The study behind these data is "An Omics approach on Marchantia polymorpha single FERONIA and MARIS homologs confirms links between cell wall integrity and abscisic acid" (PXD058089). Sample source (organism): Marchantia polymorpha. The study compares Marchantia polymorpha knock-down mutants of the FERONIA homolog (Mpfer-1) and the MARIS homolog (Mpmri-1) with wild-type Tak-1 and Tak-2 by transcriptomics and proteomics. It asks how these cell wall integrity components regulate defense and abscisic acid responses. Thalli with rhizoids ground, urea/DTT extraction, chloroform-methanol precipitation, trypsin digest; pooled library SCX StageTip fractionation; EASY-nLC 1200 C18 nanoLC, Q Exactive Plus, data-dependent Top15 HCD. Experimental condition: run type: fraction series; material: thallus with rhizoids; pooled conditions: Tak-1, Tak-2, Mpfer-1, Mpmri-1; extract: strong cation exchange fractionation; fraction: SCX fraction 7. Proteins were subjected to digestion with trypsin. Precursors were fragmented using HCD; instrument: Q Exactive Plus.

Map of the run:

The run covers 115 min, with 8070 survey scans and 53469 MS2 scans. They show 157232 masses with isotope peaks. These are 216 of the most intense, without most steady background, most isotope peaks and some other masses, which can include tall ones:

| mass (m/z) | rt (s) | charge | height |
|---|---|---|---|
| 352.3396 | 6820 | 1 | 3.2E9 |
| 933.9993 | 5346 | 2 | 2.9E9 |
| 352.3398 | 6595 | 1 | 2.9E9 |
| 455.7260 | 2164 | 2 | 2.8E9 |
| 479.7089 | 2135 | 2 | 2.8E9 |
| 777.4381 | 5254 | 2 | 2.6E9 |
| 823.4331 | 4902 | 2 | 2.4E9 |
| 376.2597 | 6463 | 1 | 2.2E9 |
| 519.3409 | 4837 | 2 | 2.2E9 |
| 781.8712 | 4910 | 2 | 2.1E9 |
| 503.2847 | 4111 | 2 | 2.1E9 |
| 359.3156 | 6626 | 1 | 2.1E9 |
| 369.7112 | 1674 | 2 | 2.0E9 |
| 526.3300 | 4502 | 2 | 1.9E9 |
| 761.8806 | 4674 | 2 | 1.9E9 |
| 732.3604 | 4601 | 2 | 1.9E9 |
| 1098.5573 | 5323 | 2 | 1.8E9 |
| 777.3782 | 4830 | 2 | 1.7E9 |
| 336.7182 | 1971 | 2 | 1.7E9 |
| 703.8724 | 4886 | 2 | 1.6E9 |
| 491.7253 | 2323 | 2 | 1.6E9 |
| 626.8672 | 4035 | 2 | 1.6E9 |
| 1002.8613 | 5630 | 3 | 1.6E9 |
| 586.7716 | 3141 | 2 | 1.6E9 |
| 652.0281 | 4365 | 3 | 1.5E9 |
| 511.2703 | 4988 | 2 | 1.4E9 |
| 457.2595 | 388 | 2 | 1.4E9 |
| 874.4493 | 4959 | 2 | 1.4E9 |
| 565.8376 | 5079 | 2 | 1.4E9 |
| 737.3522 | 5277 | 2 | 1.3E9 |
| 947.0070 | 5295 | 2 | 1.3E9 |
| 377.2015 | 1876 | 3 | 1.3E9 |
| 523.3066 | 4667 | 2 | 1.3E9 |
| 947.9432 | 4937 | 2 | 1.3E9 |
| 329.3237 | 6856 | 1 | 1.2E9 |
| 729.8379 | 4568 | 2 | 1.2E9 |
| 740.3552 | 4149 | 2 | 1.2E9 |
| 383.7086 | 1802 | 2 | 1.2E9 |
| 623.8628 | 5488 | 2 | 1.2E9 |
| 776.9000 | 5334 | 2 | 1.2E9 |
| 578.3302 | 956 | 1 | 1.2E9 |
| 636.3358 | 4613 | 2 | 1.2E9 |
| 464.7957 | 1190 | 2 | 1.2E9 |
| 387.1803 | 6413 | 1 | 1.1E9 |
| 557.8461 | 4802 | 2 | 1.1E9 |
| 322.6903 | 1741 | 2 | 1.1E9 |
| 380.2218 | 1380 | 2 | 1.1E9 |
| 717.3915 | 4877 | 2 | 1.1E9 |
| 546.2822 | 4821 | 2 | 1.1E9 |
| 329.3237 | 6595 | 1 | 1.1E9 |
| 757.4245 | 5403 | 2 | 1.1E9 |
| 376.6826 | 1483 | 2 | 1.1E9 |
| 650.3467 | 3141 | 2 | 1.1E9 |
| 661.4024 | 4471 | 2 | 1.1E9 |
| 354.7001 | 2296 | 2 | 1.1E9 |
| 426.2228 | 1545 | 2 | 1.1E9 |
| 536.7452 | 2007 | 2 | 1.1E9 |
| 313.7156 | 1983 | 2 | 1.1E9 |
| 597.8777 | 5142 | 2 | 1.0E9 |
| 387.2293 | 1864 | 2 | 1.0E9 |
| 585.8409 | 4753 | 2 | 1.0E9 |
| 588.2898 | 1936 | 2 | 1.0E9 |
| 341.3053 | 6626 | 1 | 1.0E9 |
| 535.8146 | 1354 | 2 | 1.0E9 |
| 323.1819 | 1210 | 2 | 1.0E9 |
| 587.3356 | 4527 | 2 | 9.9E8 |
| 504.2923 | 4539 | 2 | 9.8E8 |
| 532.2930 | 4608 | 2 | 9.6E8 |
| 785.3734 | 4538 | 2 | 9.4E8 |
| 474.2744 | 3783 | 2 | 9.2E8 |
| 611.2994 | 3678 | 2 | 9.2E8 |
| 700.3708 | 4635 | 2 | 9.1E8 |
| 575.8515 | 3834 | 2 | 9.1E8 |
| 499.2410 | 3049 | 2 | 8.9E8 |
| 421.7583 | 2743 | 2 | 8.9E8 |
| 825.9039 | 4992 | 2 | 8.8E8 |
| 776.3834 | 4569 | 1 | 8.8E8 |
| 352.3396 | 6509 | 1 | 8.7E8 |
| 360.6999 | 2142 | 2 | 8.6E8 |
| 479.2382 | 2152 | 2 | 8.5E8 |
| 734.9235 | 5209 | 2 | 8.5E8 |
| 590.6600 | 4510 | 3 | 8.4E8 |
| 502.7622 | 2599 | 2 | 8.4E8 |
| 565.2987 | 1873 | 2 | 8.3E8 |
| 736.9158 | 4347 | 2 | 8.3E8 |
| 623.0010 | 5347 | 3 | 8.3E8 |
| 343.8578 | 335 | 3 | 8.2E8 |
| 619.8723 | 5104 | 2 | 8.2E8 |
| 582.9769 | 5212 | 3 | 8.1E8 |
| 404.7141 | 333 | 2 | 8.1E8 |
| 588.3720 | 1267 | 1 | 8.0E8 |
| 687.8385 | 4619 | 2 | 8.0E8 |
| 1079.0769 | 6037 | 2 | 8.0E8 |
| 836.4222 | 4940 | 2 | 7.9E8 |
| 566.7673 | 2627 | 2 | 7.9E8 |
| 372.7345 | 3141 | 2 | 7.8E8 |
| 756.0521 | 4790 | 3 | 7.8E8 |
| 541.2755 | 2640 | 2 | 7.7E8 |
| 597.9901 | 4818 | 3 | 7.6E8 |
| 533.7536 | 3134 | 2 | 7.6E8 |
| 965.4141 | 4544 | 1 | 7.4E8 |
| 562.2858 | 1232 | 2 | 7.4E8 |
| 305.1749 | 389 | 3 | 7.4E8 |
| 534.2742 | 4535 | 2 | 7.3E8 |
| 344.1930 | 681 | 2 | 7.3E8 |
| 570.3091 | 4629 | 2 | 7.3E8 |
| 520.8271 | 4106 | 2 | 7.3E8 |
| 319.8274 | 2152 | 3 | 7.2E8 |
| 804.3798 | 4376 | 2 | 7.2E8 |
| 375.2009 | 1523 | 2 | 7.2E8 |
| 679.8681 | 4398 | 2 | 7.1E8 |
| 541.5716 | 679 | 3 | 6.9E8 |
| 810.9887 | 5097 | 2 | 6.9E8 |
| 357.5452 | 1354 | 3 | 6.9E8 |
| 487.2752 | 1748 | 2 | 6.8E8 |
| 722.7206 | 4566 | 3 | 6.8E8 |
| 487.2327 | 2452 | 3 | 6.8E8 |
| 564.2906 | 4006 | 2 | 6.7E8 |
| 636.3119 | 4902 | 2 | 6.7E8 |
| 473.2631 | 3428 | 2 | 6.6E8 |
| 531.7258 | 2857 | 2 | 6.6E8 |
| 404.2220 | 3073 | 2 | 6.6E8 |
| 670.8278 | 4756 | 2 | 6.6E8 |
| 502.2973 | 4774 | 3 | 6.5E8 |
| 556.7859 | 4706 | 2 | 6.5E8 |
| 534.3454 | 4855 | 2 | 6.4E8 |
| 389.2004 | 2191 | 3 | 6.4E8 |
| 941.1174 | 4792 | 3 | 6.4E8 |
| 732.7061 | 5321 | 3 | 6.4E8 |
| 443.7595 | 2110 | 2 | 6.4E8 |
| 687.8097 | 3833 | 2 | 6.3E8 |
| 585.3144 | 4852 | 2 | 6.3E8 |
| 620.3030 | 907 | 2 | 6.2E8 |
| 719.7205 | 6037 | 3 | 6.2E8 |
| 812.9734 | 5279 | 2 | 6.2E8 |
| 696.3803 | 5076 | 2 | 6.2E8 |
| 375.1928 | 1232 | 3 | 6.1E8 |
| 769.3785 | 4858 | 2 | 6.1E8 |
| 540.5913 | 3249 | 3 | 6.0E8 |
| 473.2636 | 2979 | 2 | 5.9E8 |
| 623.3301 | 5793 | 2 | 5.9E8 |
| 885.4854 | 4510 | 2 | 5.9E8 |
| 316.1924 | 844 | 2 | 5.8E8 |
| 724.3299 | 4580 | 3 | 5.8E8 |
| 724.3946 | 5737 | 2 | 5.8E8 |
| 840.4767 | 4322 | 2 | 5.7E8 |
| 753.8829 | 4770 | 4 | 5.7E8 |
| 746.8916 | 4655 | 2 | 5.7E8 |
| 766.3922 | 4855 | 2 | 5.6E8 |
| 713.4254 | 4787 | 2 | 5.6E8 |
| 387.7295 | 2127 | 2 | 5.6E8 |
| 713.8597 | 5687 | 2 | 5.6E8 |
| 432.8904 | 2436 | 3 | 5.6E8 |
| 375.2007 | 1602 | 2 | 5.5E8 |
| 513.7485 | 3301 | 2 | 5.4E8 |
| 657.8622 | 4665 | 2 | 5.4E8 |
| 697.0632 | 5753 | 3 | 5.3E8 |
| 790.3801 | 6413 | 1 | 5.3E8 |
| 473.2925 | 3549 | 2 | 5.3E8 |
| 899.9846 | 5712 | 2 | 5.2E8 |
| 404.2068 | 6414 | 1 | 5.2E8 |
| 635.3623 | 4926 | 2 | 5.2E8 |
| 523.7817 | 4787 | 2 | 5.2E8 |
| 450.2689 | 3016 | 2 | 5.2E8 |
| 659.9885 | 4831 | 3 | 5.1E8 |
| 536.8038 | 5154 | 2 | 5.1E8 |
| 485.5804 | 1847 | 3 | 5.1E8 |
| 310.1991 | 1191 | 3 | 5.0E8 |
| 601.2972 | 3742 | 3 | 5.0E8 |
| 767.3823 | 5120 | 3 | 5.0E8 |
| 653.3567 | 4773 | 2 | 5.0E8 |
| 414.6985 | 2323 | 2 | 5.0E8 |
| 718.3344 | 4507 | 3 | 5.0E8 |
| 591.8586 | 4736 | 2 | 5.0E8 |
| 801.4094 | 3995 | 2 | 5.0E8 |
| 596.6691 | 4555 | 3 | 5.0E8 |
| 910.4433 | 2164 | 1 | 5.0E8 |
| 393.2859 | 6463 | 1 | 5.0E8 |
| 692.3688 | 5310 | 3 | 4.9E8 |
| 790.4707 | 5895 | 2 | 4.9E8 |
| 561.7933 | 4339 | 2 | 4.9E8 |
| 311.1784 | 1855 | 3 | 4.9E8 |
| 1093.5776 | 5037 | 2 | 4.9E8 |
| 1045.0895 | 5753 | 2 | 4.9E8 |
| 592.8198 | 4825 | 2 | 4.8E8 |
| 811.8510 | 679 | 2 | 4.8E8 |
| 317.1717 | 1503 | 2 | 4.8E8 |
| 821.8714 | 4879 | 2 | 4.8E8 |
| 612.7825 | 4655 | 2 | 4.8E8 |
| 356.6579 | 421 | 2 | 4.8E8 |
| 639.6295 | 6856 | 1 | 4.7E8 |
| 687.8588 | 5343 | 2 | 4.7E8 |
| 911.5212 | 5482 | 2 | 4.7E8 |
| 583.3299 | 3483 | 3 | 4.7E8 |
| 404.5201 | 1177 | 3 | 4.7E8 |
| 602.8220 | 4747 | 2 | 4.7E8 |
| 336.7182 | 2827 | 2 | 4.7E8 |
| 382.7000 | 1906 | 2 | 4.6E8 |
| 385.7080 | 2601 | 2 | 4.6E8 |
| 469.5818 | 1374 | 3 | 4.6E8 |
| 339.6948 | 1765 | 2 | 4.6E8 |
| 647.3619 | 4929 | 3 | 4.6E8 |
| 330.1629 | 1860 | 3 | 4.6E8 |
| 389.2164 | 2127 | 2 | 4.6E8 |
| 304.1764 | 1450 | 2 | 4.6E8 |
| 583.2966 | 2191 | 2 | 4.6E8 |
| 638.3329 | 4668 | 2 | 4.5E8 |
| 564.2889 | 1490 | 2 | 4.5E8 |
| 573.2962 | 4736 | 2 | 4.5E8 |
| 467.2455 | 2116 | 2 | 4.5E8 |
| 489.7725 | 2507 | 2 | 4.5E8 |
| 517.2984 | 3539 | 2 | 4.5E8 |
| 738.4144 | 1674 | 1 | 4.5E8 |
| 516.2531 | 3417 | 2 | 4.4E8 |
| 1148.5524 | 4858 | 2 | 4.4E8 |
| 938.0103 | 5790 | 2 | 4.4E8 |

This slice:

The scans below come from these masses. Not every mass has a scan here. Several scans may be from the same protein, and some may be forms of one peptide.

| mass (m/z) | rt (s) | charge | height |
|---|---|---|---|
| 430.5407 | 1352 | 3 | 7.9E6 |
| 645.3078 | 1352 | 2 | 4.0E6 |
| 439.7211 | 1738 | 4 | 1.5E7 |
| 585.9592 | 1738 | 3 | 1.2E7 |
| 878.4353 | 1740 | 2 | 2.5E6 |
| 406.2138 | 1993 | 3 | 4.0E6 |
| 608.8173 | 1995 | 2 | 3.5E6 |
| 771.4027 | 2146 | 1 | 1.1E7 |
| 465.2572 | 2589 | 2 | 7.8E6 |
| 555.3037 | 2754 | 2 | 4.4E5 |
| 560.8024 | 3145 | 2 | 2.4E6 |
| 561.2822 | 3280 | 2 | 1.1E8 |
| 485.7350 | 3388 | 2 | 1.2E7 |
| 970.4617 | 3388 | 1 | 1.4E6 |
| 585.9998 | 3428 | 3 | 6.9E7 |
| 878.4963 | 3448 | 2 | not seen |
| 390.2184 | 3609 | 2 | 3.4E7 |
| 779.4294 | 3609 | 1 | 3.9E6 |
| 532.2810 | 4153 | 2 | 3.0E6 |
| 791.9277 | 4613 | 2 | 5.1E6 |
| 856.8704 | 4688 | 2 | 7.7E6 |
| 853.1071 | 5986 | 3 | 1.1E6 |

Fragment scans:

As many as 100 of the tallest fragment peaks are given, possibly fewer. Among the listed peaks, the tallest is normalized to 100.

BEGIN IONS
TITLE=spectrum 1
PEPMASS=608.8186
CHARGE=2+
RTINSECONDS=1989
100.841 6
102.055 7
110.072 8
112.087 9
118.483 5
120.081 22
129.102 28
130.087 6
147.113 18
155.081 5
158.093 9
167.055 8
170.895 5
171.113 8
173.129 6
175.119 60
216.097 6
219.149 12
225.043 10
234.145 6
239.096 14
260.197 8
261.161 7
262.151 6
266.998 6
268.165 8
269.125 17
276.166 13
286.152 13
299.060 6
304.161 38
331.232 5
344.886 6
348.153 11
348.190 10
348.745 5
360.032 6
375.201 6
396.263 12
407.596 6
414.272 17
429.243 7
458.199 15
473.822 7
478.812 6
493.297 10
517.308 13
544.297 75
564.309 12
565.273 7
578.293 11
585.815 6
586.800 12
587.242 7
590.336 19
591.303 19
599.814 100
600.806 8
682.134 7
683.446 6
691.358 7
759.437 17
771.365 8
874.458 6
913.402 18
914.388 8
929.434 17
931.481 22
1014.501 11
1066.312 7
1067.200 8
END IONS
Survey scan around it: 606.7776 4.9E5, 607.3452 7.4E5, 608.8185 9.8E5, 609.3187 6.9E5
What each peak is: 175.119 is y1+, 517.308 is y5+, 759.437 is y7+, 874.458 is y8+, 931.481 is y9+, 544.297 is y10++, 286.152 is b2+, 458.199 is b4+, 587.242 is b5+, 771.365 is b7+, 929.434 is b9+, 158.093 is y1-NH3+, 429.243 is y4-NH3+, 269.125 is b2-NH3+, 102.055 is a1+, 599.814 is prec-H2O++, 171.113 is int(GI), 112.087 is Imm-R-NH3
Call: ERGDELATGIR
Probability correct: 0.99
Other possibilities: none
Source protein: NADP-dependent oxidoreductase domain-containing protein (AXG93_829s1090, A0A176W212)

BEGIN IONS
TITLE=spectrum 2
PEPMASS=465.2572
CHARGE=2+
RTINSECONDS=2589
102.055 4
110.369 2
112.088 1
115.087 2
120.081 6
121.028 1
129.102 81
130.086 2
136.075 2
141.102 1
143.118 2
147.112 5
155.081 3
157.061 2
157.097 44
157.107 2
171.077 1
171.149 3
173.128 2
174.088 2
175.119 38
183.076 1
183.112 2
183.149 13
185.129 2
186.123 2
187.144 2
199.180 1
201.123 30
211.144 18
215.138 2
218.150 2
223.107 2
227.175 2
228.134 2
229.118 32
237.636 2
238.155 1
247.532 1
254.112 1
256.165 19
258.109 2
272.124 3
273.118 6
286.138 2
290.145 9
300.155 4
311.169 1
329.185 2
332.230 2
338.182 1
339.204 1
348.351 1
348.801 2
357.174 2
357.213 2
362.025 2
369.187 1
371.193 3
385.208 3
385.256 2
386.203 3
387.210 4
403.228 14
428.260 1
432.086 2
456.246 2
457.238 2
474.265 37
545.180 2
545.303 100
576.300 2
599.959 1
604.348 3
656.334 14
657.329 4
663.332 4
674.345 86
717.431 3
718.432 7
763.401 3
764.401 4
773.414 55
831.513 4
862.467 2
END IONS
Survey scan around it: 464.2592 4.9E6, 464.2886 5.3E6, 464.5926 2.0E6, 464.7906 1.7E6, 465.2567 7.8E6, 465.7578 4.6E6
What each peak is: 175.119 is y1+, 290.145 is y2+, 403.228 is y3+, 474.265 is y4+, 237.636 is y4++, 545.303 is y5+, 674.345 is y6+, 773.414 is y7+, 387.210 is y7++, 157.097 is b2+, 256.165 is b3+, 385.208 is b4+, 456.246 is b5+, 157.107 is y1-H2O+, 273.118 is y2-NH3+, 386.203 is y3-NH3+, 457.238 is y4-NH3+, 656.334 is y6-H2O+, 238.155 is b3-H2O+, 129.102 is a2+, 357.213 is a4+, 185.129 is int(AI), 201.123 is int(VE-CO), 229.118 is int(VE), 254.112 is int(EAA-H2O), 272.124 is int(EAA), 300.155 is int(VEA), 371.193 is int(VEAA), 102.055 is Imm-E, 112.088 is Imm-R-NH3
Call: GVVEAAIDR
Probability correct: 0.99
Other possibilities: none
Source protein: NADP-dependent oxidoreductase domain-containing protein (AXG93_829s1090, A0A176W212)

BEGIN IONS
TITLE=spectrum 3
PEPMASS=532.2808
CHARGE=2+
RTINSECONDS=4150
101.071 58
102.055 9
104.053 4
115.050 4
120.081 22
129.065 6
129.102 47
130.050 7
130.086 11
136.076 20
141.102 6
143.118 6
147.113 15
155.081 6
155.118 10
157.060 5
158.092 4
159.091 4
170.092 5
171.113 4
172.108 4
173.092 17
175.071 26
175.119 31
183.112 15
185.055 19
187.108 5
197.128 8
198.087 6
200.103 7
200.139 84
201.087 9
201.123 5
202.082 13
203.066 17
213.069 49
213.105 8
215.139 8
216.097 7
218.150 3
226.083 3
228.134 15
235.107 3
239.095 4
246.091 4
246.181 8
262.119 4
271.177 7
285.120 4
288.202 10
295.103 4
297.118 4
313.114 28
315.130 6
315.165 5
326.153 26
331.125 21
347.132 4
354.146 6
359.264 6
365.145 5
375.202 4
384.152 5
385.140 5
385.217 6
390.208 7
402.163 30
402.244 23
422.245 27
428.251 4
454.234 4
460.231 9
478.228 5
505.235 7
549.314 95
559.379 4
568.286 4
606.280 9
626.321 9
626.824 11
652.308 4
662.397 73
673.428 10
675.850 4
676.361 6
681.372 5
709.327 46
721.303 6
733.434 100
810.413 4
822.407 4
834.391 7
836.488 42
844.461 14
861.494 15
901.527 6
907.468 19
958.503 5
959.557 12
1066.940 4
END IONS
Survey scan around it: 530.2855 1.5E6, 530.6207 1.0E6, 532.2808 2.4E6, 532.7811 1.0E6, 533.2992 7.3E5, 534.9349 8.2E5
What each peak is: 175.119 is y1+, 288.202 is y2+, 402.244 is y3+, 549.314 is y4+, 662.397 is y5+, 733.434 is y6+, 861.494 is y7+, 203.066 is b2+, 331.125 is b3+, 402.163 is b4+, 158.092 is y1-NH3+, 271.177 is y2-NH3+, 385.217 is y3-NH3+, 844.461 is y7-NH3+, 185.055 is b2-H2O+, 313.114 is b3-H2O+, 384.152 is b4-H2O+, 175.071 is a2+, 375.202 is int(IFN), 101.071 is Imm-Q, 120.081 is Imm-F
Call: DSQAIFNIR
Probability correct: 0.99
Other possibilities: none
Source protein: NADP-dependent oxidoreductase domain-containing protein (AXG93_829s1090, A0A176W212)

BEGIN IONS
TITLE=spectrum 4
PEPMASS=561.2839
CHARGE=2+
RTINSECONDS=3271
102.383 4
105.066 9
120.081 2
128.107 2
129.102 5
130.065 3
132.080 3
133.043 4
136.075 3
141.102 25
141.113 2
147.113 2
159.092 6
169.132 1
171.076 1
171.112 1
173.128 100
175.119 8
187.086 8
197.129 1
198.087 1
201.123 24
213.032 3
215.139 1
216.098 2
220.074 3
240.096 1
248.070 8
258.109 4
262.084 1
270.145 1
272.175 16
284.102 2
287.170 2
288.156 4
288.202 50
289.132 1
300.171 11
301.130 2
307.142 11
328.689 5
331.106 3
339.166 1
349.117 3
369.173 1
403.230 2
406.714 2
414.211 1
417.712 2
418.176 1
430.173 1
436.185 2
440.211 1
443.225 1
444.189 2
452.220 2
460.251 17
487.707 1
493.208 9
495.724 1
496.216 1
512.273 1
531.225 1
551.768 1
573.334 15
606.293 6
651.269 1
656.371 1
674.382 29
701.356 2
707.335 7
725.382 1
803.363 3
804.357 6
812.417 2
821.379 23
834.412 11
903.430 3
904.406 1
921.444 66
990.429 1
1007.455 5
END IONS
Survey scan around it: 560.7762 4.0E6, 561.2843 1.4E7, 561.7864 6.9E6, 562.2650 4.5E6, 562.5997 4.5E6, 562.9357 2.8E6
What each peak is: 175.119 is y1+, 288.202 is y2+, 403.230 is y3+, 460.251 is y4+, 573.334 is y5+, 287.170 is y5++, 674.382 is y6+, 834.412 is y7+, 417.712 is y7++, 921.444 is y8+, 201.123 is b2+, 288.156 is b3+, 443.225 is y4-NH3+, 656.371 is y6-H2O+, 328.689 is y6-H2O++, 903.430 is y8-H2O+, 452.220 is y8-H2O++, 270.145 is b3-H2O+, 430.173 is b4-H2O+, 531.225 is b5-H2O+, 173.128 is a2+, 171.112 is int(IG), 197.129 is int(TI-H2O), 215.139 is int(TI), 220.074 is int(SC[Carbamidomethyl]-CO), 248.070 is int(SC[Carbamidomethyl]), 262.084 is int(C[Carbamidomethyl]T), 331.106 is int(SC[Carbamidomethyl]T-H2O), 349.117 is int(SC[Carbamidomethyl]T), 133.043 is Imm-C(cam)
Call: SISC[Carbamidomethyl]TIGDIR
Probability correct: 0.99
Other possibilities: none
Source protein: Thaumatin-like protein (AXG93_3102s1530, A0A176WB50)

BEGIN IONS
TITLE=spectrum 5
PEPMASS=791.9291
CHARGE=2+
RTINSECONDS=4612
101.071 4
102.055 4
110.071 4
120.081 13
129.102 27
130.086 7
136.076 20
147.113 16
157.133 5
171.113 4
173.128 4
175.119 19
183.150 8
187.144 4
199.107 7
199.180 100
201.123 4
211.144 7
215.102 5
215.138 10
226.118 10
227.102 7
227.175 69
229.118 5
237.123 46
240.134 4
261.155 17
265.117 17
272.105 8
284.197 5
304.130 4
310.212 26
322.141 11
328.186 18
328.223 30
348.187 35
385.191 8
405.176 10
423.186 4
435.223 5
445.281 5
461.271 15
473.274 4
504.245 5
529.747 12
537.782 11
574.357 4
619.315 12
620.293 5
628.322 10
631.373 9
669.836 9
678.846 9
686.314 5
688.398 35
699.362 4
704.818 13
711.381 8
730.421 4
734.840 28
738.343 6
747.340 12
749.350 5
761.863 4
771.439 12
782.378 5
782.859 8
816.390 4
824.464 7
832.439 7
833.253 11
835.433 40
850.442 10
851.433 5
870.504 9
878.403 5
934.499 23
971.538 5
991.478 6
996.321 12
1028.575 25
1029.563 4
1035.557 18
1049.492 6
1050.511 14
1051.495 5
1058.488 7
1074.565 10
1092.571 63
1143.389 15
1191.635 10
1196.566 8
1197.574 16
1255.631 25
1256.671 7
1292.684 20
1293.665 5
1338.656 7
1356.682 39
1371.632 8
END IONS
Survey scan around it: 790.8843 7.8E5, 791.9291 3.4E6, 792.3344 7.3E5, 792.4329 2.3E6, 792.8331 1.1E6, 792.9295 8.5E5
What each peak is: 147.113 is y1+, 261.155 is y2+, 348.187 is y3+, 461.271 is y4+, 574.357 is y5+, 631.373 is y6+, 688.398 is y7+, 835.433 is y8+, 934.499 is y9+, 1035.557 is y10+, 1092.571 is y11+, 1255.631 is y12+, 628.322 is y12++, 1356.682 is y13+, 678.846 is y13++, 227.175 is b2+, 328.223 is b3+, 129.102 is y1-H2O+, 130.086 is y1-NH3+, 771.439 is y8-CH4SO+, 870.504 is y9-CH4SO+, 1028.575 is y11-CH4SO+, 1074.565 is y11-H2O+, 537.782 is y11-H2O++, 1191.635 is y12-CH4SO+, 619.315 is y12-H2O++, 1292.684 is y13-CH4SO+, 669.836 is y13-H2O++, 310.212 is b3-H2O+, 473.274 is b4-H2O+, 199.180 is a2+, 171.113 is int(GL), 173.128 is int(TV-CO), 187.144 is int(IT-CO), 201.123 is int(TV), 215.138 is int(IT), 237.123 is int(TY-CO), 265.117 is int(TY), 284.197 is int(GLL), 304.130 is int(VM[Oxidation]G), 322.141 is int(TYG), 423.186 is int(TYGT), 435.223 is int(ITYG), 136.076 is Imm-Y
Call: LITYGTVM[Oxidation]GGLLSNK
Probability correct: 0.99
Other possibilities: none
Source protein: NADP-dependent oxidoreductase domain-containing protein (AXG93_829s1090, A0A176W212)

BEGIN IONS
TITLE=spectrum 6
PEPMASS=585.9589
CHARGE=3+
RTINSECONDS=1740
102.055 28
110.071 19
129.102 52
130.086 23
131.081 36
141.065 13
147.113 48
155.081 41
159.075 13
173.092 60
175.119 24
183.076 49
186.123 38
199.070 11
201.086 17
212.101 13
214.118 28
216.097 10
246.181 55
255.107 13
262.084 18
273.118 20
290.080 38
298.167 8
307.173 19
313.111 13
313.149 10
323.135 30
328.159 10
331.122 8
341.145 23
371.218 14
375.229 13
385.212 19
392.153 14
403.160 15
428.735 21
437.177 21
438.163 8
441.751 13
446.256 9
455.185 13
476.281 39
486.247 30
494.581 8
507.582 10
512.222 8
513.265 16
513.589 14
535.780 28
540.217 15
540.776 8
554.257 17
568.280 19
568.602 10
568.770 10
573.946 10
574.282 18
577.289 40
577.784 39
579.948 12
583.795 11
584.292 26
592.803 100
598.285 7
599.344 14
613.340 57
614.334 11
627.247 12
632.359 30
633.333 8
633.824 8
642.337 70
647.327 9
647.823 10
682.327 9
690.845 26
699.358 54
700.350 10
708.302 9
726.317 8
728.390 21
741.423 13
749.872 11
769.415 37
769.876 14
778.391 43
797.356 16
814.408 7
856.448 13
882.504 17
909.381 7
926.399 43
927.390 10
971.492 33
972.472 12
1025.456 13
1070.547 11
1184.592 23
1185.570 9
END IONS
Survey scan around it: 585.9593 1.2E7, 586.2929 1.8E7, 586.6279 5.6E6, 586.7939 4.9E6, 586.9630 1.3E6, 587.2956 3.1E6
What each peak is: 175.119 is y1+, 375.229 is y3+, 476.281 is y4+, 613.340 is y5+, 307.173 is y5++, 741.423 is y6+, 371.218 is y6++, 856.448 is y7+, 428.735 is y7++, 971.492 is y8+, 486.247 is y8++, 1070.547 is y9+, 535.780 is y9++, 1184.592 is y10+, 592.803 is y10++, 642.337 is y11++, 699.358 is y12++, 749.872 is y13++, 778.391 is y14++, 201.086 is b2+, 298.167 is y5-H2O++, 583.795 is y10-H2O++, 584.292 is y10-NH3++, 633.333 is y11-H2O++, 633.824 is y11-NH3++, 690.845 is y12-NH3++, 769.876 is y14-NH3++, 183.076 is b2-H2O+, 341.145 is b4-H2O+, 455.185 is b5-H2O+, 554.257 is b6-H2O+, 726.317 is b14-NH3++, 102.055 is a1+, 173.092 is a2+, 579.948 is prec-H2O+++, 131.081 is int(GT-CO), 141.065 is int(GT-H2O), 159.075 is int(GT), 186.123 is int(NV-CO), 214.118 is int(NV), 216.097 is int(TN), 255.107 is int(GTN-H2O), 273.118 is int(GTN), 328.159 is int(NVN), 110.071 is Imm-H
Call: EAGTNVNVDDKHTSLR
Probability correct: 0.99
Other possibilities: none
Source protein: NADP-dependent oxidoreductase domain-containing protein (AXG93_829s1090, A0A176W212)

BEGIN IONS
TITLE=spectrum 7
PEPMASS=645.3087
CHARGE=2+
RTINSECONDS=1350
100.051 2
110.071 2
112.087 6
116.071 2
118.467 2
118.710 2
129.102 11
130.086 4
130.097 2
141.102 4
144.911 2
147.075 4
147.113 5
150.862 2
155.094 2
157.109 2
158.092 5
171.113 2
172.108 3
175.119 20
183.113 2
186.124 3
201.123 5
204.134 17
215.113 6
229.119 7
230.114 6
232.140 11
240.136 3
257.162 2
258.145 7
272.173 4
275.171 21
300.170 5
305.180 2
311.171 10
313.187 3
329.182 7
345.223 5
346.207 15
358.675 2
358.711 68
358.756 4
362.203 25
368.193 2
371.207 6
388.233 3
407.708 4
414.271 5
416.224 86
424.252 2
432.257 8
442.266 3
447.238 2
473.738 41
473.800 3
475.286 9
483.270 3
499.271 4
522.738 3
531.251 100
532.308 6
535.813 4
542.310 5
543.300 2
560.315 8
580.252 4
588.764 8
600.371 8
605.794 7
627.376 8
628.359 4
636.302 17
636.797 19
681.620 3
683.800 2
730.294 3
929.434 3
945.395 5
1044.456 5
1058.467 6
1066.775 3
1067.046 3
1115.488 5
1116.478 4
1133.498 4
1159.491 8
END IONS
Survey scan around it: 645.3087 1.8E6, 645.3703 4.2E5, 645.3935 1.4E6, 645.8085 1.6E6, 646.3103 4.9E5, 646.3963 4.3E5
What each peak is: 175.119 is y1+, 232.140 is y2+, 345.223 is y3+, 432.257 is y4+, 560.315 is y5+, 358.711 is y6++, 416.224 is y7++, 473.738 is y8++, 531.251 is y9++, 588.764 is y10++, 229.119 is b2+, 730.294 is b6+, 945.395 is b8+, 1058.467 is b9+, 1115.488 is b10+, 157.109 is y1-H2O+, 158.092 is y1-NH3+, 215.113 is y2-NH3+, 542.310 is y5-H2O+, 407.708 is y7-NH3++, 929.434 is y8-NH3+, 1044.456 is y9-NH3+, 522.738 is y9-NH3++, 1159.491 is y10-NH3+, 580.252 is y10-NH3++, 201.123 is a2+, 636.302 is prec-H2O++, 636.797 is prec-NH3++, 171.113 is int(IG), 240.136 is int(SIG-H2O), 258.145 is int(SIG), 311.171 is int(QSI-H2O), 329.182 is int(QSI), 112.087 is Imm-R-NH3
Call: LDDDDRQSIGR
Probability correct: 0.99
Other possibilities: none
Source protein: NADP-dependent oxidoreductase domain-containing protein (AXG93_829s1090, A0A176W212)

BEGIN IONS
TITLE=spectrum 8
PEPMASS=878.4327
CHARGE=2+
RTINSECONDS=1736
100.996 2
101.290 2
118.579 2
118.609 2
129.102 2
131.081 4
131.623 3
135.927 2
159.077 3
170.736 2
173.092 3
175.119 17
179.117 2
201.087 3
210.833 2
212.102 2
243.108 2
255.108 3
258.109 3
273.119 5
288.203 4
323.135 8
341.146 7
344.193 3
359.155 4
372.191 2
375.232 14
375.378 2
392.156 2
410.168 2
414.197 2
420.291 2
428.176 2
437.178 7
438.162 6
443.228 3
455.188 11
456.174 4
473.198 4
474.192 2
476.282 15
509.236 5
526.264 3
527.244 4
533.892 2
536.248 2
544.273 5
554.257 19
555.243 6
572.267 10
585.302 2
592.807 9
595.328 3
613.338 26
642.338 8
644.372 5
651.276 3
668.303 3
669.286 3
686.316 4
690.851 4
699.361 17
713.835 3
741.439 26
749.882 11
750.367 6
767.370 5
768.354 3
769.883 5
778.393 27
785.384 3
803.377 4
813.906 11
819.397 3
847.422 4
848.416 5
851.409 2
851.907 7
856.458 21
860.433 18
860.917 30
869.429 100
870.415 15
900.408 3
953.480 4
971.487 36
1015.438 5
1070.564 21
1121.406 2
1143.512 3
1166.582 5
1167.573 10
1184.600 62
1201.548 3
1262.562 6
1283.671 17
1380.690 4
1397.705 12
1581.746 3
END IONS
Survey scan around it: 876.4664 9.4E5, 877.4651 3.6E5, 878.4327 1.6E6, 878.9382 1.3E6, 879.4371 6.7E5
Same neutral mass as scan 6, at another charge and at about the same time. Recurring here: that scan's y8+, y9+, y10+, y10++, y11++, y12++, y13++ and y14++.
What each peak is: 175.119 is y1+, 288.203 is y2+, 375.232 is y3+, 476.282 is y4+, 613.338 is y5+, 741.439 is y6+, 856.458 is y7+, 971.487 is y8+, 1070.564 is y9+, 1184.600 is y10+, 592.807 is y10++, 1283.671 is y11+, 642.338 is y11++, 1397.705 is y12+, 699.361 is y12++, 749.882 is y13++, 778.393 is y14++, 813.906 is y15++, 201.087 is b2+, 258.109 is b3+, 359.155 is b4+, 473.198 is b5+, 572.267 is b6+, 686.316 is b7+, 785.384 is b8+, 900.408 is b9+, 1015.438 is b10+, 1143.512 is b11+, 1581.746 is b15+, 595.328 is y5-H2O+, 953.480 is y8-H2O+, 1166.582 is y10-H2O+, 1167.573 is y10-NH3+, 1380.690 is y12-NH3+, 690.851 is y12-NH3++, 769.883 is y14-NH3++, 341.146 is b4-H2O+, 455.188 is b5-H2O+, 456.174 is b5-NH3+, 554.257 is b6-H2O+, 555.243 is b6-NH3+, 668.303 is b7-H2O+, 669.286 is b7-NH3+, 767.370 is b8-H2O+, 768.354 is b8-NH3+, 1262.562 is b12-H2O+, 173.092 is a2+, 544.273 is a6+, 869.429 is prec-H2O++, 131.081 is int(GT-CO), 159.077 is int(GT), 255.108 is int(GTN-H2O), 273.119 is int(GTN)
Call: EAGTNVNVDDKHTSLR
Probability correct: 0.99
Other possibilities: none
Source protein: NADP-dependent oxidoreductase domain-containing protein (AXG93_829s1090, A0A176W212)

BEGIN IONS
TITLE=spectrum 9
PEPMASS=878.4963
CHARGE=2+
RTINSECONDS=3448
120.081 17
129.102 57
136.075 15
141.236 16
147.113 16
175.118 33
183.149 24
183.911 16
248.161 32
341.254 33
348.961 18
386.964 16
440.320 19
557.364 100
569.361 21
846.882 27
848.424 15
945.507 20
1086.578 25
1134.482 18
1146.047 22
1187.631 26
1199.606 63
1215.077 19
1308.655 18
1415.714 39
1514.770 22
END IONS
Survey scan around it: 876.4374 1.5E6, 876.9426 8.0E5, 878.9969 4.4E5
What each peak is: 147.113 is y1+, 248.161 is y2+, 557.364 is y5+, 1086.578 is y10+, 1187.631 is y11+, 1415.714 is y13+, 341.254 is b3+, 440.320 is b4+, 569.361 is b5+, 1199.606 is b11+, 129.102 is y1-H2O+
Call: KLVVETTANQDPLVTK
Probability correct: 0.90
Other possibilities: none
Source protein: Superoxide dismutase (Mp_1g04300, A0AAF6ALE2)

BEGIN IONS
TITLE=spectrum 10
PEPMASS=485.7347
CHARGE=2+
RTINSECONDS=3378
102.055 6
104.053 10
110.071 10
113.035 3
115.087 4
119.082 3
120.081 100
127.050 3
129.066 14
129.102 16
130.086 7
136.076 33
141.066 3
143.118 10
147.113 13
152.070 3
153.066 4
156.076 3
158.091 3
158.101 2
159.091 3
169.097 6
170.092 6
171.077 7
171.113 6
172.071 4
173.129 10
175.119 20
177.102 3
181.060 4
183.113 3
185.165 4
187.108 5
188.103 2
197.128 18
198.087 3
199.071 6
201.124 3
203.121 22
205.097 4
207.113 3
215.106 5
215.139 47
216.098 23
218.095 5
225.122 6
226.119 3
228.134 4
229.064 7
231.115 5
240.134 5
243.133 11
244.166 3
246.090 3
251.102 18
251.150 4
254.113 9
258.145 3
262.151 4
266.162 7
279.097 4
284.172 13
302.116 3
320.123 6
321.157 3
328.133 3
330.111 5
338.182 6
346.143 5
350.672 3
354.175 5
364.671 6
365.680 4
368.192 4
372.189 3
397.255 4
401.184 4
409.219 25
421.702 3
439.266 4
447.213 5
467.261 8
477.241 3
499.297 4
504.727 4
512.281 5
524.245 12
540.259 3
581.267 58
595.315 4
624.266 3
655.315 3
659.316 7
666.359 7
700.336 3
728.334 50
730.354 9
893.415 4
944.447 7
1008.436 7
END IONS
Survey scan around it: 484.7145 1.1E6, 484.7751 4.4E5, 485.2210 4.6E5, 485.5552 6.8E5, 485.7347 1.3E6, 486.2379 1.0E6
What each peak is: 175.119 is y1+, 338.182 is y2+, 409.219 is y3+, 524.245 is y4+, 581.267 is y5+, 728.334 is y6+, 364.671 is y6++, 243.133 is b2+, 158.091 is y1-NH3+, 321.157 is y2-NH3+, 254.113 is y4-NH3++, 225.122 is b2-H2O+, 372.189 is b3-H2O+, 102.055 is a1+, 215.139 is a2+, 177.102 is int(FG-CO), 205.097 is int(FG), 320.123 is int(FGD), 120.081 is Imm-F, 136.076 is Imm-Y
Call: ELFGDAYR
Probability correct: 0.99
Other possibilities: none
Source protein: 2-carboxy-D-arabinitol-1-phosphatase (Mp_1g10660, A0AAF6ANQ9)

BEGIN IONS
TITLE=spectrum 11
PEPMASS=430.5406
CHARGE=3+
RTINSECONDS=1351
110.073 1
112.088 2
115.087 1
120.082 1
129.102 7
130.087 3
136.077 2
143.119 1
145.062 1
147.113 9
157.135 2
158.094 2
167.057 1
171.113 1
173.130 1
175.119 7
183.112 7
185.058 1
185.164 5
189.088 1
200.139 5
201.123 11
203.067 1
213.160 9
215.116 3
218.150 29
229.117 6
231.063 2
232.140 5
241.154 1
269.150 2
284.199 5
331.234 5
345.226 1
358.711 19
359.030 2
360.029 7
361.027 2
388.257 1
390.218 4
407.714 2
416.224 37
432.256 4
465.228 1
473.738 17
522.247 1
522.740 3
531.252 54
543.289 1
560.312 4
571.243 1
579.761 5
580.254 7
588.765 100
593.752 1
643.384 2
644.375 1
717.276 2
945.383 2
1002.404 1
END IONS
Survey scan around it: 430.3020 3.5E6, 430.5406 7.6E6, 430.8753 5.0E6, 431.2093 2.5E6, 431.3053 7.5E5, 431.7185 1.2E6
The same neutral mass as scan 7, at another charge and at about the same time. Shared peaks include that scan's y3+, y4+, y5+, y6++, y7++, y8++, y9++ and y10++.
What each peak is: 175.119 is y1+, 232.140 is y2+, 345.226 is y3+, 432.256 is y4+, 560.312 is y5+, 358.711 is y6++, 416.224 is y7++, 473.738 is y8++, 531.252 is y9++, 588.765 is y10++, 229.117 is b2+, 945.383 is b8+, 158.094 is y1-NH3+, 215.116 is y2-NH3+, 543.289 is y5-NH3+, 407.714 is y7-NH3++, 465.228 is y8-NH3++, 522.247 is y9-H2O++, 522.740 is y9-NH3++, 579.761 is y10-H2O++, 580.254 is y10-NH3++, 201.123 is a2+, 143.119 is int(IG-CO), 171.113 is int(IG), 203.067 is int(DD-CO), 231.063 is int(DD), 112.088 is Imm-R-NH3
Call: LDDDDRQSIGR
Probability correct: 0.99
Other possibilities: none
Source protein: NADP-dependent oxidoreductase domain-containing protein (AXG93_829s1090, A0A176W212)

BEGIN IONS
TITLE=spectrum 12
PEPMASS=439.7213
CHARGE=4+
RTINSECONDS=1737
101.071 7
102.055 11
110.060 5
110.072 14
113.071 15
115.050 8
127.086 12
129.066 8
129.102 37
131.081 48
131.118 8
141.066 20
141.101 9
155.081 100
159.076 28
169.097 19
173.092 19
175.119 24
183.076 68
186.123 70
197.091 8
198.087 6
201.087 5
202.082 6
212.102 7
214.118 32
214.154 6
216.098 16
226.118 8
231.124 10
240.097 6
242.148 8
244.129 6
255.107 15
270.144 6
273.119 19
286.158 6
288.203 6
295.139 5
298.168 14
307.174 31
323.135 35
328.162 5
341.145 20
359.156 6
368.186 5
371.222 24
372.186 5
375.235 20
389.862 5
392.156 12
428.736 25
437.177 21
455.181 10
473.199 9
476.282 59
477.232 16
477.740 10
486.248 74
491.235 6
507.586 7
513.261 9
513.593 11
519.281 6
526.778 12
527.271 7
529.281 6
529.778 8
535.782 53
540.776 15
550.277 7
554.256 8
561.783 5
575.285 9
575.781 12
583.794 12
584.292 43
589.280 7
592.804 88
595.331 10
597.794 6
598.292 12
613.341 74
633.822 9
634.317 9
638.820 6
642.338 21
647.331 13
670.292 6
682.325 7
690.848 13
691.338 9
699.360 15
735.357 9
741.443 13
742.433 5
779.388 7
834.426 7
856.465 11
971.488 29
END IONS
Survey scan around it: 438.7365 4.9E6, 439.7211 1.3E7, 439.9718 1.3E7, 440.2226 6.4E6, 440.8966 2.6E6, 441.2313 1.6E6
The same neutral mass as scan 6, in a different charge state and at about the same time. Recurring here: that scan's y7+, y7++, y8+, y8++, y9++, y10++, y11++ and y12++.
What each peak is: 175.119 is y1+, 288.203 is y2+, 375.235 is y3+, 476.282 is y4+, 613.341 is y5+, 307.174 is y5++, 371.222 is y6++, 856.465 is y7+, 428.736 is y7++, 286.158 is y7+++, 971.488 is y8+, 486.248 is y8++, 535.782 is y9++, 592.804 is y10++, 642.338 is y11++, 699.360 is y12++, 201.087 is b2+, 359.156 is b4+, 473.199 is b5+, 595.331 is y5-H2O+, 298.168 is y5-H2O++, 477.740 is y8-NH3++, 526.778 is y9-H2O++, 527.271 is y9-NH3++, 583.794 is y10-H2O++, 584.292 is y10-NH3++, 633.822 is y11-NH3++, 690.848 is y12-NH3++, 183.076 is b2-H2O+, 240.097 is b3-H2O+, 341.145 is b4-H2O+, 554.256 is b6-H2O+, 102.055 is a1+, 173.092 is a2+, 101.071 is int(AG-CO), 129.066 is int(AG), 131.081 is int(GT-CO), 141.066 is int(GT-H2O), 159.076 is int(GT), 186.123 is int(NV-CO), 198.087 is int(TN-H2O), 214.118 is int(NV), 216.098 is int(TN), 244.129 is int(DK), 255.107 is int(GTN-H2O), 273.119 is int(GTN), 328.162 is int(NVN), 372.186 is int(GTNV), 110.072 is Imm-H
Call: EAGTNVNVDDKHTSLR
Probability correct: 0.99
Other possibilities: none
Source protein: NADP-dependent oxidoreductase domain-containing protein (AXG93_829s1090, A0A176W212)

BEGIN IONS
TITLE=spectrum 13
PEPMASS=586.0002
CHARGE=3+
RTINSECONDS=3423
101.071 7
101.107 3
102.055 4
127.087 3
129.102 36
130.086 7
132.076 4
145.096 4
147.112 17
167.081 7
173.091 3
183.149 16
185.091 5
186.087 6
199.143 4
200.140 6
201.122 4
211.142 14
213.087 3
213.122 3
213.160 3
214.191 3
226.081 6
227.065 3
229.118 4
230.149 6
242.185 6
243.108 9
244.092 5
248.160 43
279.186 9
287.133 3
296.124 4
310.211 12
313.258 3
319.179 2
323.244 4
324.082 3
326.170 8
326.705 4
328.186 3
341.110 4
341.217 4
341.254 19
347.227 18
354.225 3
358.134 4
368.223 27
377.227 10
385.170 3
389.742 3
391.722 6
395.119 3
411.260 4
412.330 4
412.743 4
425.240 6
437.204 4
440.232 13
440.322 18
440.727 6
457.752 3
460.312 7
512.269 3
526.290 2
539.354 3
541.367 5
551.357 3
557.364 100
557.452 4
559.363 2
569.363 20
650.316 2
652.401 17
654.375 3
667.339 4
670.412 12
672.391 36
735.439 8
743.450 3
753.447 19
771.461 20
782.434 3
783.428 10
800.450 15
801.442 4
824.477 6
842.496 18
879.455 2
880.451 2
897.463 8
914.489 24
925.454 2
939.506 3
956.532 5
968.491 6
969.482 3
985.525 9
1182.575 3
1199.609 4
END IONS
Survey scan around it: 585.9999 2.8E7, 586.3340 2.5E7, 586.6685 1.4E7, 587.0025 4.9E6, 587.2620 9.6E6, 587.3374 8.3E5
The same neutral mass as scan 9, in a different charge state and at about the same time. The peaks in common include that scan's b3+, b4+, b5+, y1+, y2+ and y5+.
What each peak is: 147.112 is y1+, 248.160 is y2+, 347.227 is y3+, 460.312 is y4+, 557.364 is y5+, 279.186 is y5++, 672.391 is y6+, 800.450 is y7+, 914.489 is y8+, 457.752 is y8++, 985.525 is y9+, 242.185 is b2+, 341.254 is b3+, 440.322 is b4+, 569.363 is b5+, 670.412 is b6+, 771.461 is b7+, 842.496 is b8+, 956.532 is b9+, 129.102 is y1-H2O+, 130.086 is y1-NH3+, 230.149 is y2-H2O+, 539.354 is y5-H2O+, 654.375 is y6-H2O+, 328.186 is y6-NH3++, 782.434 is y7-H2O+, 783.428 is y7-NH3+, 391.722 is y7-H2O++, 897.463 is y8-NH3+, 323.244 is b3-H2O+, 551.357 is b5-H2O+, 652.401 is b6-H2O+, 326.705 is b6-H2O++, 753.447 is b7-H2O+, 377.227 is b7-H2O++, 824.477 is b8-H2O+, 412.743 is b8-H2O++, 939.506 is b9-NH3+, 101.107 is a1+, 214.191 is a2+, 313.258 is a3+, 412.330 is a4+, 541.367 is a5+, 145.096 is int(TA-CO), 173.091 is int(TA), 183.149 is int(PL-CO), 185.091 is int(DP-CO), 186.087 is int(AN), 199.143 is int(VV), 201.122 is int(VT), 211.142 is int(PL), 213.087 is int(DP), 213.160 is int(LV), 229.118 is int(VE), 243.108 is int(NQ), 244.092 is int(QD), 287.133 is int(TAN), 310.211 is int(PLV), 326.170 is int(DPL), 358.134 is int(NQD), 411.260 is int(PLVT), 425.240 is int(DPLV), 101.071 is Imm-Q, 102.055 is Imm-E
Call: KLVVETTANQDPLVTK
Probability correct: 0.99
Other possibilities: none
Source protein: Superoxide dismutase (Mp_1g04300, A0AAF6ALE2)

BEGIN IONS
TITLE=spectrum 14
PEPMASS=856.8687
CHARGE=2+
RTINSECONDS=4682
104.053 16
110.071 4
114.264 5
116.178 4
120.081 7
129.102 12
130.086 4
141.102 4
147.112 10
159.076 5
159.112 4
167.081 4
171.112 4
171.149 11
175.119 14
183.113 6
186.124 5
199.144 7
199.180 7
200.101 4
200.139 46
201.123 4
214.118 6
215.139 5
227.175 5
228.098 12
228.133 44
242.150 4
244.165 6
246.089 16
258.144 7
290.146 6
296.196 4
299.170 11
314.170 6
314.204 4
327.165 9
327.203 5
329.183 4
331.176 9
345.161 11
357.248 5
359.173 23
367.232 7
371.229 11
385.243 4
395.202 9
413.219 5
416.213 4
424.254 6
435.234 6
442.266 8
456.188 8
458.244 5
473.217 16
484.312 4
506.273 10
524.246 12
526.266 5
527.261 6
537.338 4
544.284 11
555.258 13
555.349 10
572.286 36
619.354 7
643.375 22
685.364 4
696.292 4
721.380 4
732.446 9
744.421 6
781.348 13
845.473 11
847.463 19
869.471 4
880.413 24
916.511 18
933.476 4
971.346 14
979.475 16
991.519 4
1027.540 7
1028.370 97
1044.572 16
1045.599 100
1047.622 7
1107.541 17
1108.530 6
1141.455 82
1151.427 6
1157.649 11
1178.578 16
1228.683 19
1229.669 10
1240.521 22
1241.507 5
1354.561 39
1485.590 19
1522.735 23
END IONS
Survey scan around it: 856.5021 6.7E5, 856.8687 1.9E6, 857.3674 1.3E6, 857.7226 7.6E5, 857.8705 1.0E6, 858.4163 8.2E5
What each peak is: 395.202 is y3+, 524.246 is y4+, 696.292 is y6+, 971.346 is y8+, 1028.370 is y9+, 1141.455 is y10+, 1240.521 is y11+, 1354.561 is y12+, 1485.590 is y13+, 228.133 is b2+, 359.173 is b3+, 473.217 is b4+, 572.286 is b5+, 685.364 is b6+, 456.188 is b4-NH3+, 555.258 is b5-NH3+, 200.139 is a2+, 331.176 is a3+, 171.112 is int(IG), 186.124 is int(NV-CO), 214.118 is int(NV), 246.089 is int(MN), 327.203 is int(NVI), 458.244 is int(LMNV), 104.053 is Imm-M
Call: NLMNVIGDC[Carbamidomethyl]GDEYRG
Probability correct: 0.99
Other possibilities: none
Source protein: NADP-dependent oxidoreductase domain-containing protein (AXG93_829s1090, A0A176W212)

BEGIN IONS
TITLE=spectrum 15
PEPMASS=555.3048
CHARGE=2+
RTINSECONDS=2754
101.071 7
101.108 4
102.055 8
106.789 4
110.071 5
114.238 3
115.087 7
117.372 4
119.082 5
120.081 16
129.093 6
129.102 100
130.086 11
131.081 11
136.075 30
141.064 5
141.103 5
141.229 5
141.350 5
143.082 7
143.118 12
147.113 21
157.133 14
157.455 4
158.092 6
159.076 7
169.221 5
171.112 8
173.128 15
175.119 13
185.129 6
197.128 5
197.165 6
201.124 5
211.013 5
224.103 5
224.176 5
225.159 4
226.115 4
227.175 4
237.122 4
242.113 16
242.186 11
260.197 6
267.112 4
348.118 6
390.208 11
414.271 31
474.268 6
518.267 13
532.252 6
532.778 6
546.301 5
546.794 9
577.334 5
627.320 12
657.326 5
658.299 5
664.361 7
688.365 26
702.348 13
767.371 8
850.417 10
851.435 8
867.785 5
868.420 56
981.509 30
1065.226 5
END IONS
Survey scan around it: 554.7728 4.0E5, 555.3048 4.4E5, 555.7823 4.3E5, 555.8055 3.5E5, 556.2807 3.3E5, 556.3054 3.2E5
What each peak is: 175.119 is y1+, 390.208 is y3+, 767.371 is y6+, 868.420 is y7+, 981.509 is y8+, 242.186 is b2+, 158.092 is y1-NH3+, 237.122 is y4-H2O++, 850.417 is y7-H2O+, 224.176 is b2-H2O+, 225.159 is b2-NH3+, 101.108 is a1+, 546.301 is prec-H2O++, 546.794 is prec-NH3++, 101.071 is Imm-Q, 102.055 is Imm-E, 120.081 is Imm-F
Call: KLTFETQSR
Probability correct: 0.70
Other possibilities: none
Source protein: NADP-dependent oxidoreductase domain-containing protein (AXG93_829s1090, A0A176W212), if the peptide is right

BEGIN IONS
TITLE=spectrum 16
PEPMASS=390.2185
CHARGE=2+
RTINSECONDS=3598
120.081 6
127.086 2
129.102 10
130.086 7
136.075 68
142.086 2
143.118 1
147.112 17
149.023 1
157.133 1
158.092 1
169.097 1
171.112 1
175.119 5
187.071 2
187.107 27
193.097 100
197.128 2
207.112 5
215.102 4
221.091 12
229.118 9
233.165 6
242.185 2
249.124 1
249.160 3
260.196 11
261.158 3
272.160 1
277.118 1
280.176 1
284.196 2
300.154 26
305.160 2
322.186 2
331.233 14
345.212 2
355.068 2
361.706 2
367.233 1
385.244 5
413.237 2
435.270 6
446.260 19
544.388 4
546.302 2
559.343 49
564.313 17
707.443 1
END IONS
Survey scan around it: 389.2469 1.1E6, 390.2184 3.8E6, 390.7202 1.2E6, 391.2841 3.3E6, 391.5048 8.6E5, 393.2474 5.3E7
What each peak is: 147.112 is y1+, 260.196 is y2+, 331.233 is y3+, 446.260 is y4+, 559.343 is y5+, 280.176 is y5++, 361.706 is y6++, 221.091 is b2+, 129.102 is y1-H2O+, 130.086 is y1-NH3+, 242.185 is y2-H2O+, 193.097 is a2+, 187.071 is int(DA), 229.118 is int(LD), 300.154 is int(LDA), 413.237 is int(LDAL), 136.075 is Imm-Y
Call: GYLDALK
Probability correct: 0.95
Other possibilities: none
Source protein: NADP-dependent oxidoreductase domain-containing protein (AXG93_829s1090, A0A176W212)

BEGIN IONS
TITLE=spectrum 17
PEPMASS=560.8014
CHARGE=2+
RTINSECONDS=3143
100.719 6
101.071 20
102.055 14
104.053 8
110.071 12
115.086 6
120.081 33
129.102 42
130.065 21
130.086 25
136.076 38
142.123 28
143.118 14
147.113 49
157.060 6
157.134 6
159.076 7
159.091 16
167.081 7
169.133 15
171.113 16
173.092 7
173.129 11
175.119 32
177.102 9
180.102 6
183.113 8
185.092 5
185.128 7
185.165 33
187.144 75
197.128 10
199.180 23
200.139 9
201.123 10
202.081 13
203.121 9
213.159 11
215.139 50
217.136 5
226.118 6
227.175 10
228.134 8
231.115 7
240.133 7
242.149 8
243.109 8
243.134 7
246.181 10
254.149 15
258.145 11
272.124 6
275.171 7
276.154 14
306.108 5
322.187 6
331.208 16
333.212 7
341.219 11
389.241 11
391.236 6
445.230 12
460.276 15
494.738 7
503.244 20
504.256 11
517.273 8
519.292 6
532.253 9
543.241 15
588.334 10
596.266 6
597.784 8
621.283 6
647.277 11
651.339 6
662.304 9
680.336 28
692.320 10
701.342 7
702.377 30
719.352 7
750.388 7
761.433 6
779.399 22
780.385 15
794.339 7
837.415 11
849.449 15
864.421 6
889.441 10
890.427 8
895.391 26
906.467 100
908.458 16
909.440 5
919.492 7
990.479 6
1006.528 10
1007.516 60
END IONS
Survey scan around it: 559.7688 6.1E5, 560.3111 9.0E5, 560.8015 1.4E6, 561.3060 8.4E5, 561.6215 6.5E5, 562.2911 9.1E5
What each peak is: 147.113 is y1+, 276.154 is y2+, 389.241 is y3+, 460.276 is y4+, 588.334 is y5+, 702.377 is y6+, 849.449 is y7+, 906.467 is y8+, 1007.516 is y9+, 504.256 is y9++, 215.139 is b2+, 129.102 is y1-H2O+, 130.086 is y1-NH3+, 258.145 is y2-H2O+, 889.441 is y8-NH3+, 990.479 is y9-NH3+, 197.128 is b2-H2O+, 254.149 is b3-H2O+, 187.144 is a2+, 101.071 is Imm-Q, 102.055 is Imm-E, 120.081 is Imm-F
Call: ITGFNQALEK
Probability correct: 0.99
Other possibilities: none
Source protein: Superoxide dismutase (Mp_1g04300, A0AAF6ALE2)

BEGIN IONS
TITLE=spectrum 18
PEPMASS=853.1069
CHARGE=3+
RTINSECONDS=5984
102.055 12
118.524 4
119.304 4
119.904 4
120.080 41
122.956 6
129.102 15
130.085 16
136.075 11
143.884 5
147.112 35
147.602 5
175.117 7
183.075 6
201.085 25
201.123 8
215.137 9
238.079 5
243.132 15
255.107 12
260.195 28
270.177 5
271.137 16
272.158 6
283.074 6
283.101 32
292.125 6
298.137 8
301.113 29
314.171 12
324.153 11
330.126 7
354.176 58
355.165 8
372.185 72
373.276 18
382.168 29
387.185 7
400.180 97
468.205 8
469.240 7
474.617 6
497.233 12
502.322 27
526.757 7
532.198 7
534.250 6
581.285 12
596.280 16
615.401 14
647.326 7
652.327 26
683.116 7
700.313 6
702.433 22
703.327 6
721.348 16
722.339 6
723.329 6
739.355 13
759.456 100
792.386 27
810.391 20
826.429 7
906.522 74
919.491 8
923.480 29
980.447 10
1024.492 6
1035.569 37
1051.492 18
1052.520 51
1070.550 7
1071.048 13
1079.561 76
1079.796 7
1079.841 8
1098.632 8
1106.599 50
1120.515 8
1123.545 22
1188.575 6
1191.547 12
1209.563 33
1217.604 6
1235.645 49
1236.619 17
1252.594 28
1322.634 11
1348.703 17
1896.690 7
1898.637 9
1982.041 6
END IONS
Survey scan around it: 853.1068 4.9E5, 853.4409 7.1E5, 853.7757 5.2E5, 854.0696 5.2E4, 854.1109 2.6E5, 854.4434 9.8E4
What each peak is: 147.112 is y1+, 260.195 is y2+, 373.276 is y3+, 502.322 is y4+, 615.401 is y5+, 702.433 is y6+, 759.456 is y7+, 906.522 is y8+, 1035.569 is y9+, 1106.599 is y10+, 1235.645 is y11+, 1079.561 is y21++, 301.113 is b4+, 400.180 is b5+, 497.233 is b6+, 723.329 is b8+, 980.447 is b11+, 1051.492 is b12+, 1209.563 is b14+, 1322.634 is b15+, 129.102 is y1-H2O+, 130.085 is y1-NH3+, 1070.550 is y21-H2O++, 1071.048 is y21-NH3++, 283.101 is b4-H2O+, 382.168 is b5-H2O+, 1120.515 is b13-H2O+, 1191.547 is b14-H2O+, 102.055 is a1+, 372.185 is a5+, 469.240 is a6+, 183.075 is int(EA-H2O), 201.085 is int(EA), 201.123 is int(SL), 215.137 is int(IE-CO), 243.132 is int(IE), 271.137 is int(GGGV), 272.158 is int(SLA), 292.125 is int(FGS), 314.171 is int(AIE), 324.153 is int(PPE), 330.126 is int(EAE), 387.185 is int(EGSL), 468.205 is int(PPEGS), 581.285 is int(PPEGSL), 120.080 is Imm-F
Call: EGGGVPPEGSLASAIEAEFGSLEILK
Probability correct: 0.99
Other possibilities: none
Source protein: Superoxide dismutase (Mp_1g04300, A0AAF6ALE2)

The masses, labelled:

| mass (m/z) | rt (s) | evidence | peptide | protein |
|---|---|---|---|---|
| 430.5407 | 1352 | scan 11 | LDDDDRQSIGR | NADP-dependent oxidoreductase domain-containing protein (A0A176W212) |
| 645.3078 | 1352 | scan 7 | LDDDDRQSIGR | NADP-dependent oxidoreductase domain-containing protein (A0A176W212) |
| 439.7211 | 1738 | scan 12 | EAGTNVNVDDKHTSLR | NADP-dependent oxidoreductase domain-containing protein (A0A176W212) |
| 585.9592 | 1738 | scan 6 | EAGTNVNVDDKHTSLR | NADP-dependent oxidoreductase domain-containing protein (A0A176W212) |
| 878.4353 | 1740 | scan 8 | EAGTNVNVDDKHTSLR | NADP-dependent oxidoreductase domain-containing protein (A0A176W212) |
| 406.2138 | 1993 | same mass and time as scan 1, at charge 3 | ERGDELATGIR | NADP-dependent oxidoreductase domain-containing protein (A0A176W212) |
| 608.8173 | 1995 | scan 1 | ERGDELATGIR | NADP-dependent oxidoreductase domain-containing protein (A0A176W212) |
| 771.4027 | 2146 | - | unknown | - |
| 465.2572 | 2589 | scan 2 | GVVEAAIDR | NADP-dependent oxidoreductase domain-containing protein (A0A176W212) |
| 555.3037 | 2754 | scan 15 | KLTFETQSR (uncertain) | NADP-dependent oxidoreductase domain-containing protein (A0A176W212), if the peptide is right |
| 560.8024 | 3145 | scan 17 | ITGFNQALEK | Superoxide dismutase (A0AAF6ALE2) |
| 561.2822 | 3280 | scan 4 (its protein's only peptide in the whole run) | SISC[Carbamidomethyl]TIGDIR | Thaumatin-like protein (A0A176WB50) (rests on one peptide) |
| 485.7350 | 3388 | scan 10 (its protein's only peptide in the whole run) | ELFGDAYR | 2-carboxy-D-arabinitol-1-phosphatase (A0AAF6ANQ9) (rests on one peptide) |
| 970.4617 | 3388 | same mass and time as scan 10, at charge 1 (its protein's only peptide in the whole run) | ELFGDAYR | 2-carboxy-D-arabinitol-1-phosphatase (A0AAF6ANQ9) (rests on one peptide) |
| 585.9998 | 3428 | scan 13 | KLVVETTANQDPLVTK | Superoxide dismutase (A0AAF6ALE2) |
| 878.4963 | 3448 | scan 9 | KLVVETTANQDPLVTK | Superoxide dismutase (A0AAF6ALE2) |
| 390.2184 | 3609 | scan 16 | GYLDALK | NADP-dependent oxidoreductase domain-containing protein (A0A176W212) |
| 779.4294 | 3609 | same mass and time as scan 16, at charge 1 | GYLDALK | NADP-dependent oxidoreductase domain-containing protein (A0A176W212) |
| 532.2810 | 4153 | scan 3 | DSQAIFNIR | NADP-dependent oxidoreductase domain-containing protein (A0A176W212) |
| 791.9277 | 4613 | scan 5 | LITYGTVM[Oxidation]GGLLSNK | NADP-dependent oxidoreductase domain-containing protein (A0A176W212) |
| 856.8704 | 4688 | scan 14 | NLMNVIGDC[Carbamidomethyl]GDEYRG | NADP-dependent oxidoreductase domain-containing protein (A0A176W212) |
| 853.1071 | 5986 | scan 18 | EGGGVPPEGSLASAIEAEFGSLEILK | Superoxide dismutase (A0AAF6ALE2) |

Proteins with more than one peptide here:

- Scans 1, 2, 3, 5, 6, 7, 8, 11, 12, 14 and 16: 8 peptides of NADP-dependent oxidoreductase domain-containing protein (AXG93_829s1090, A0A176W212). These scans cover residues 49-64, 132-142, 157-165, 189-195, 258-272, 357-376 and 383-397 of its 397 residues. Scan 15 may belong here too.
- Scans 9, 13, 17 and 18: 3 peptides of Superoxide dismutase (Mp_1g04300, A0AAF6ALE2). These scans cover residues 73-82, 124-149 and 175-190 of its 237 residues.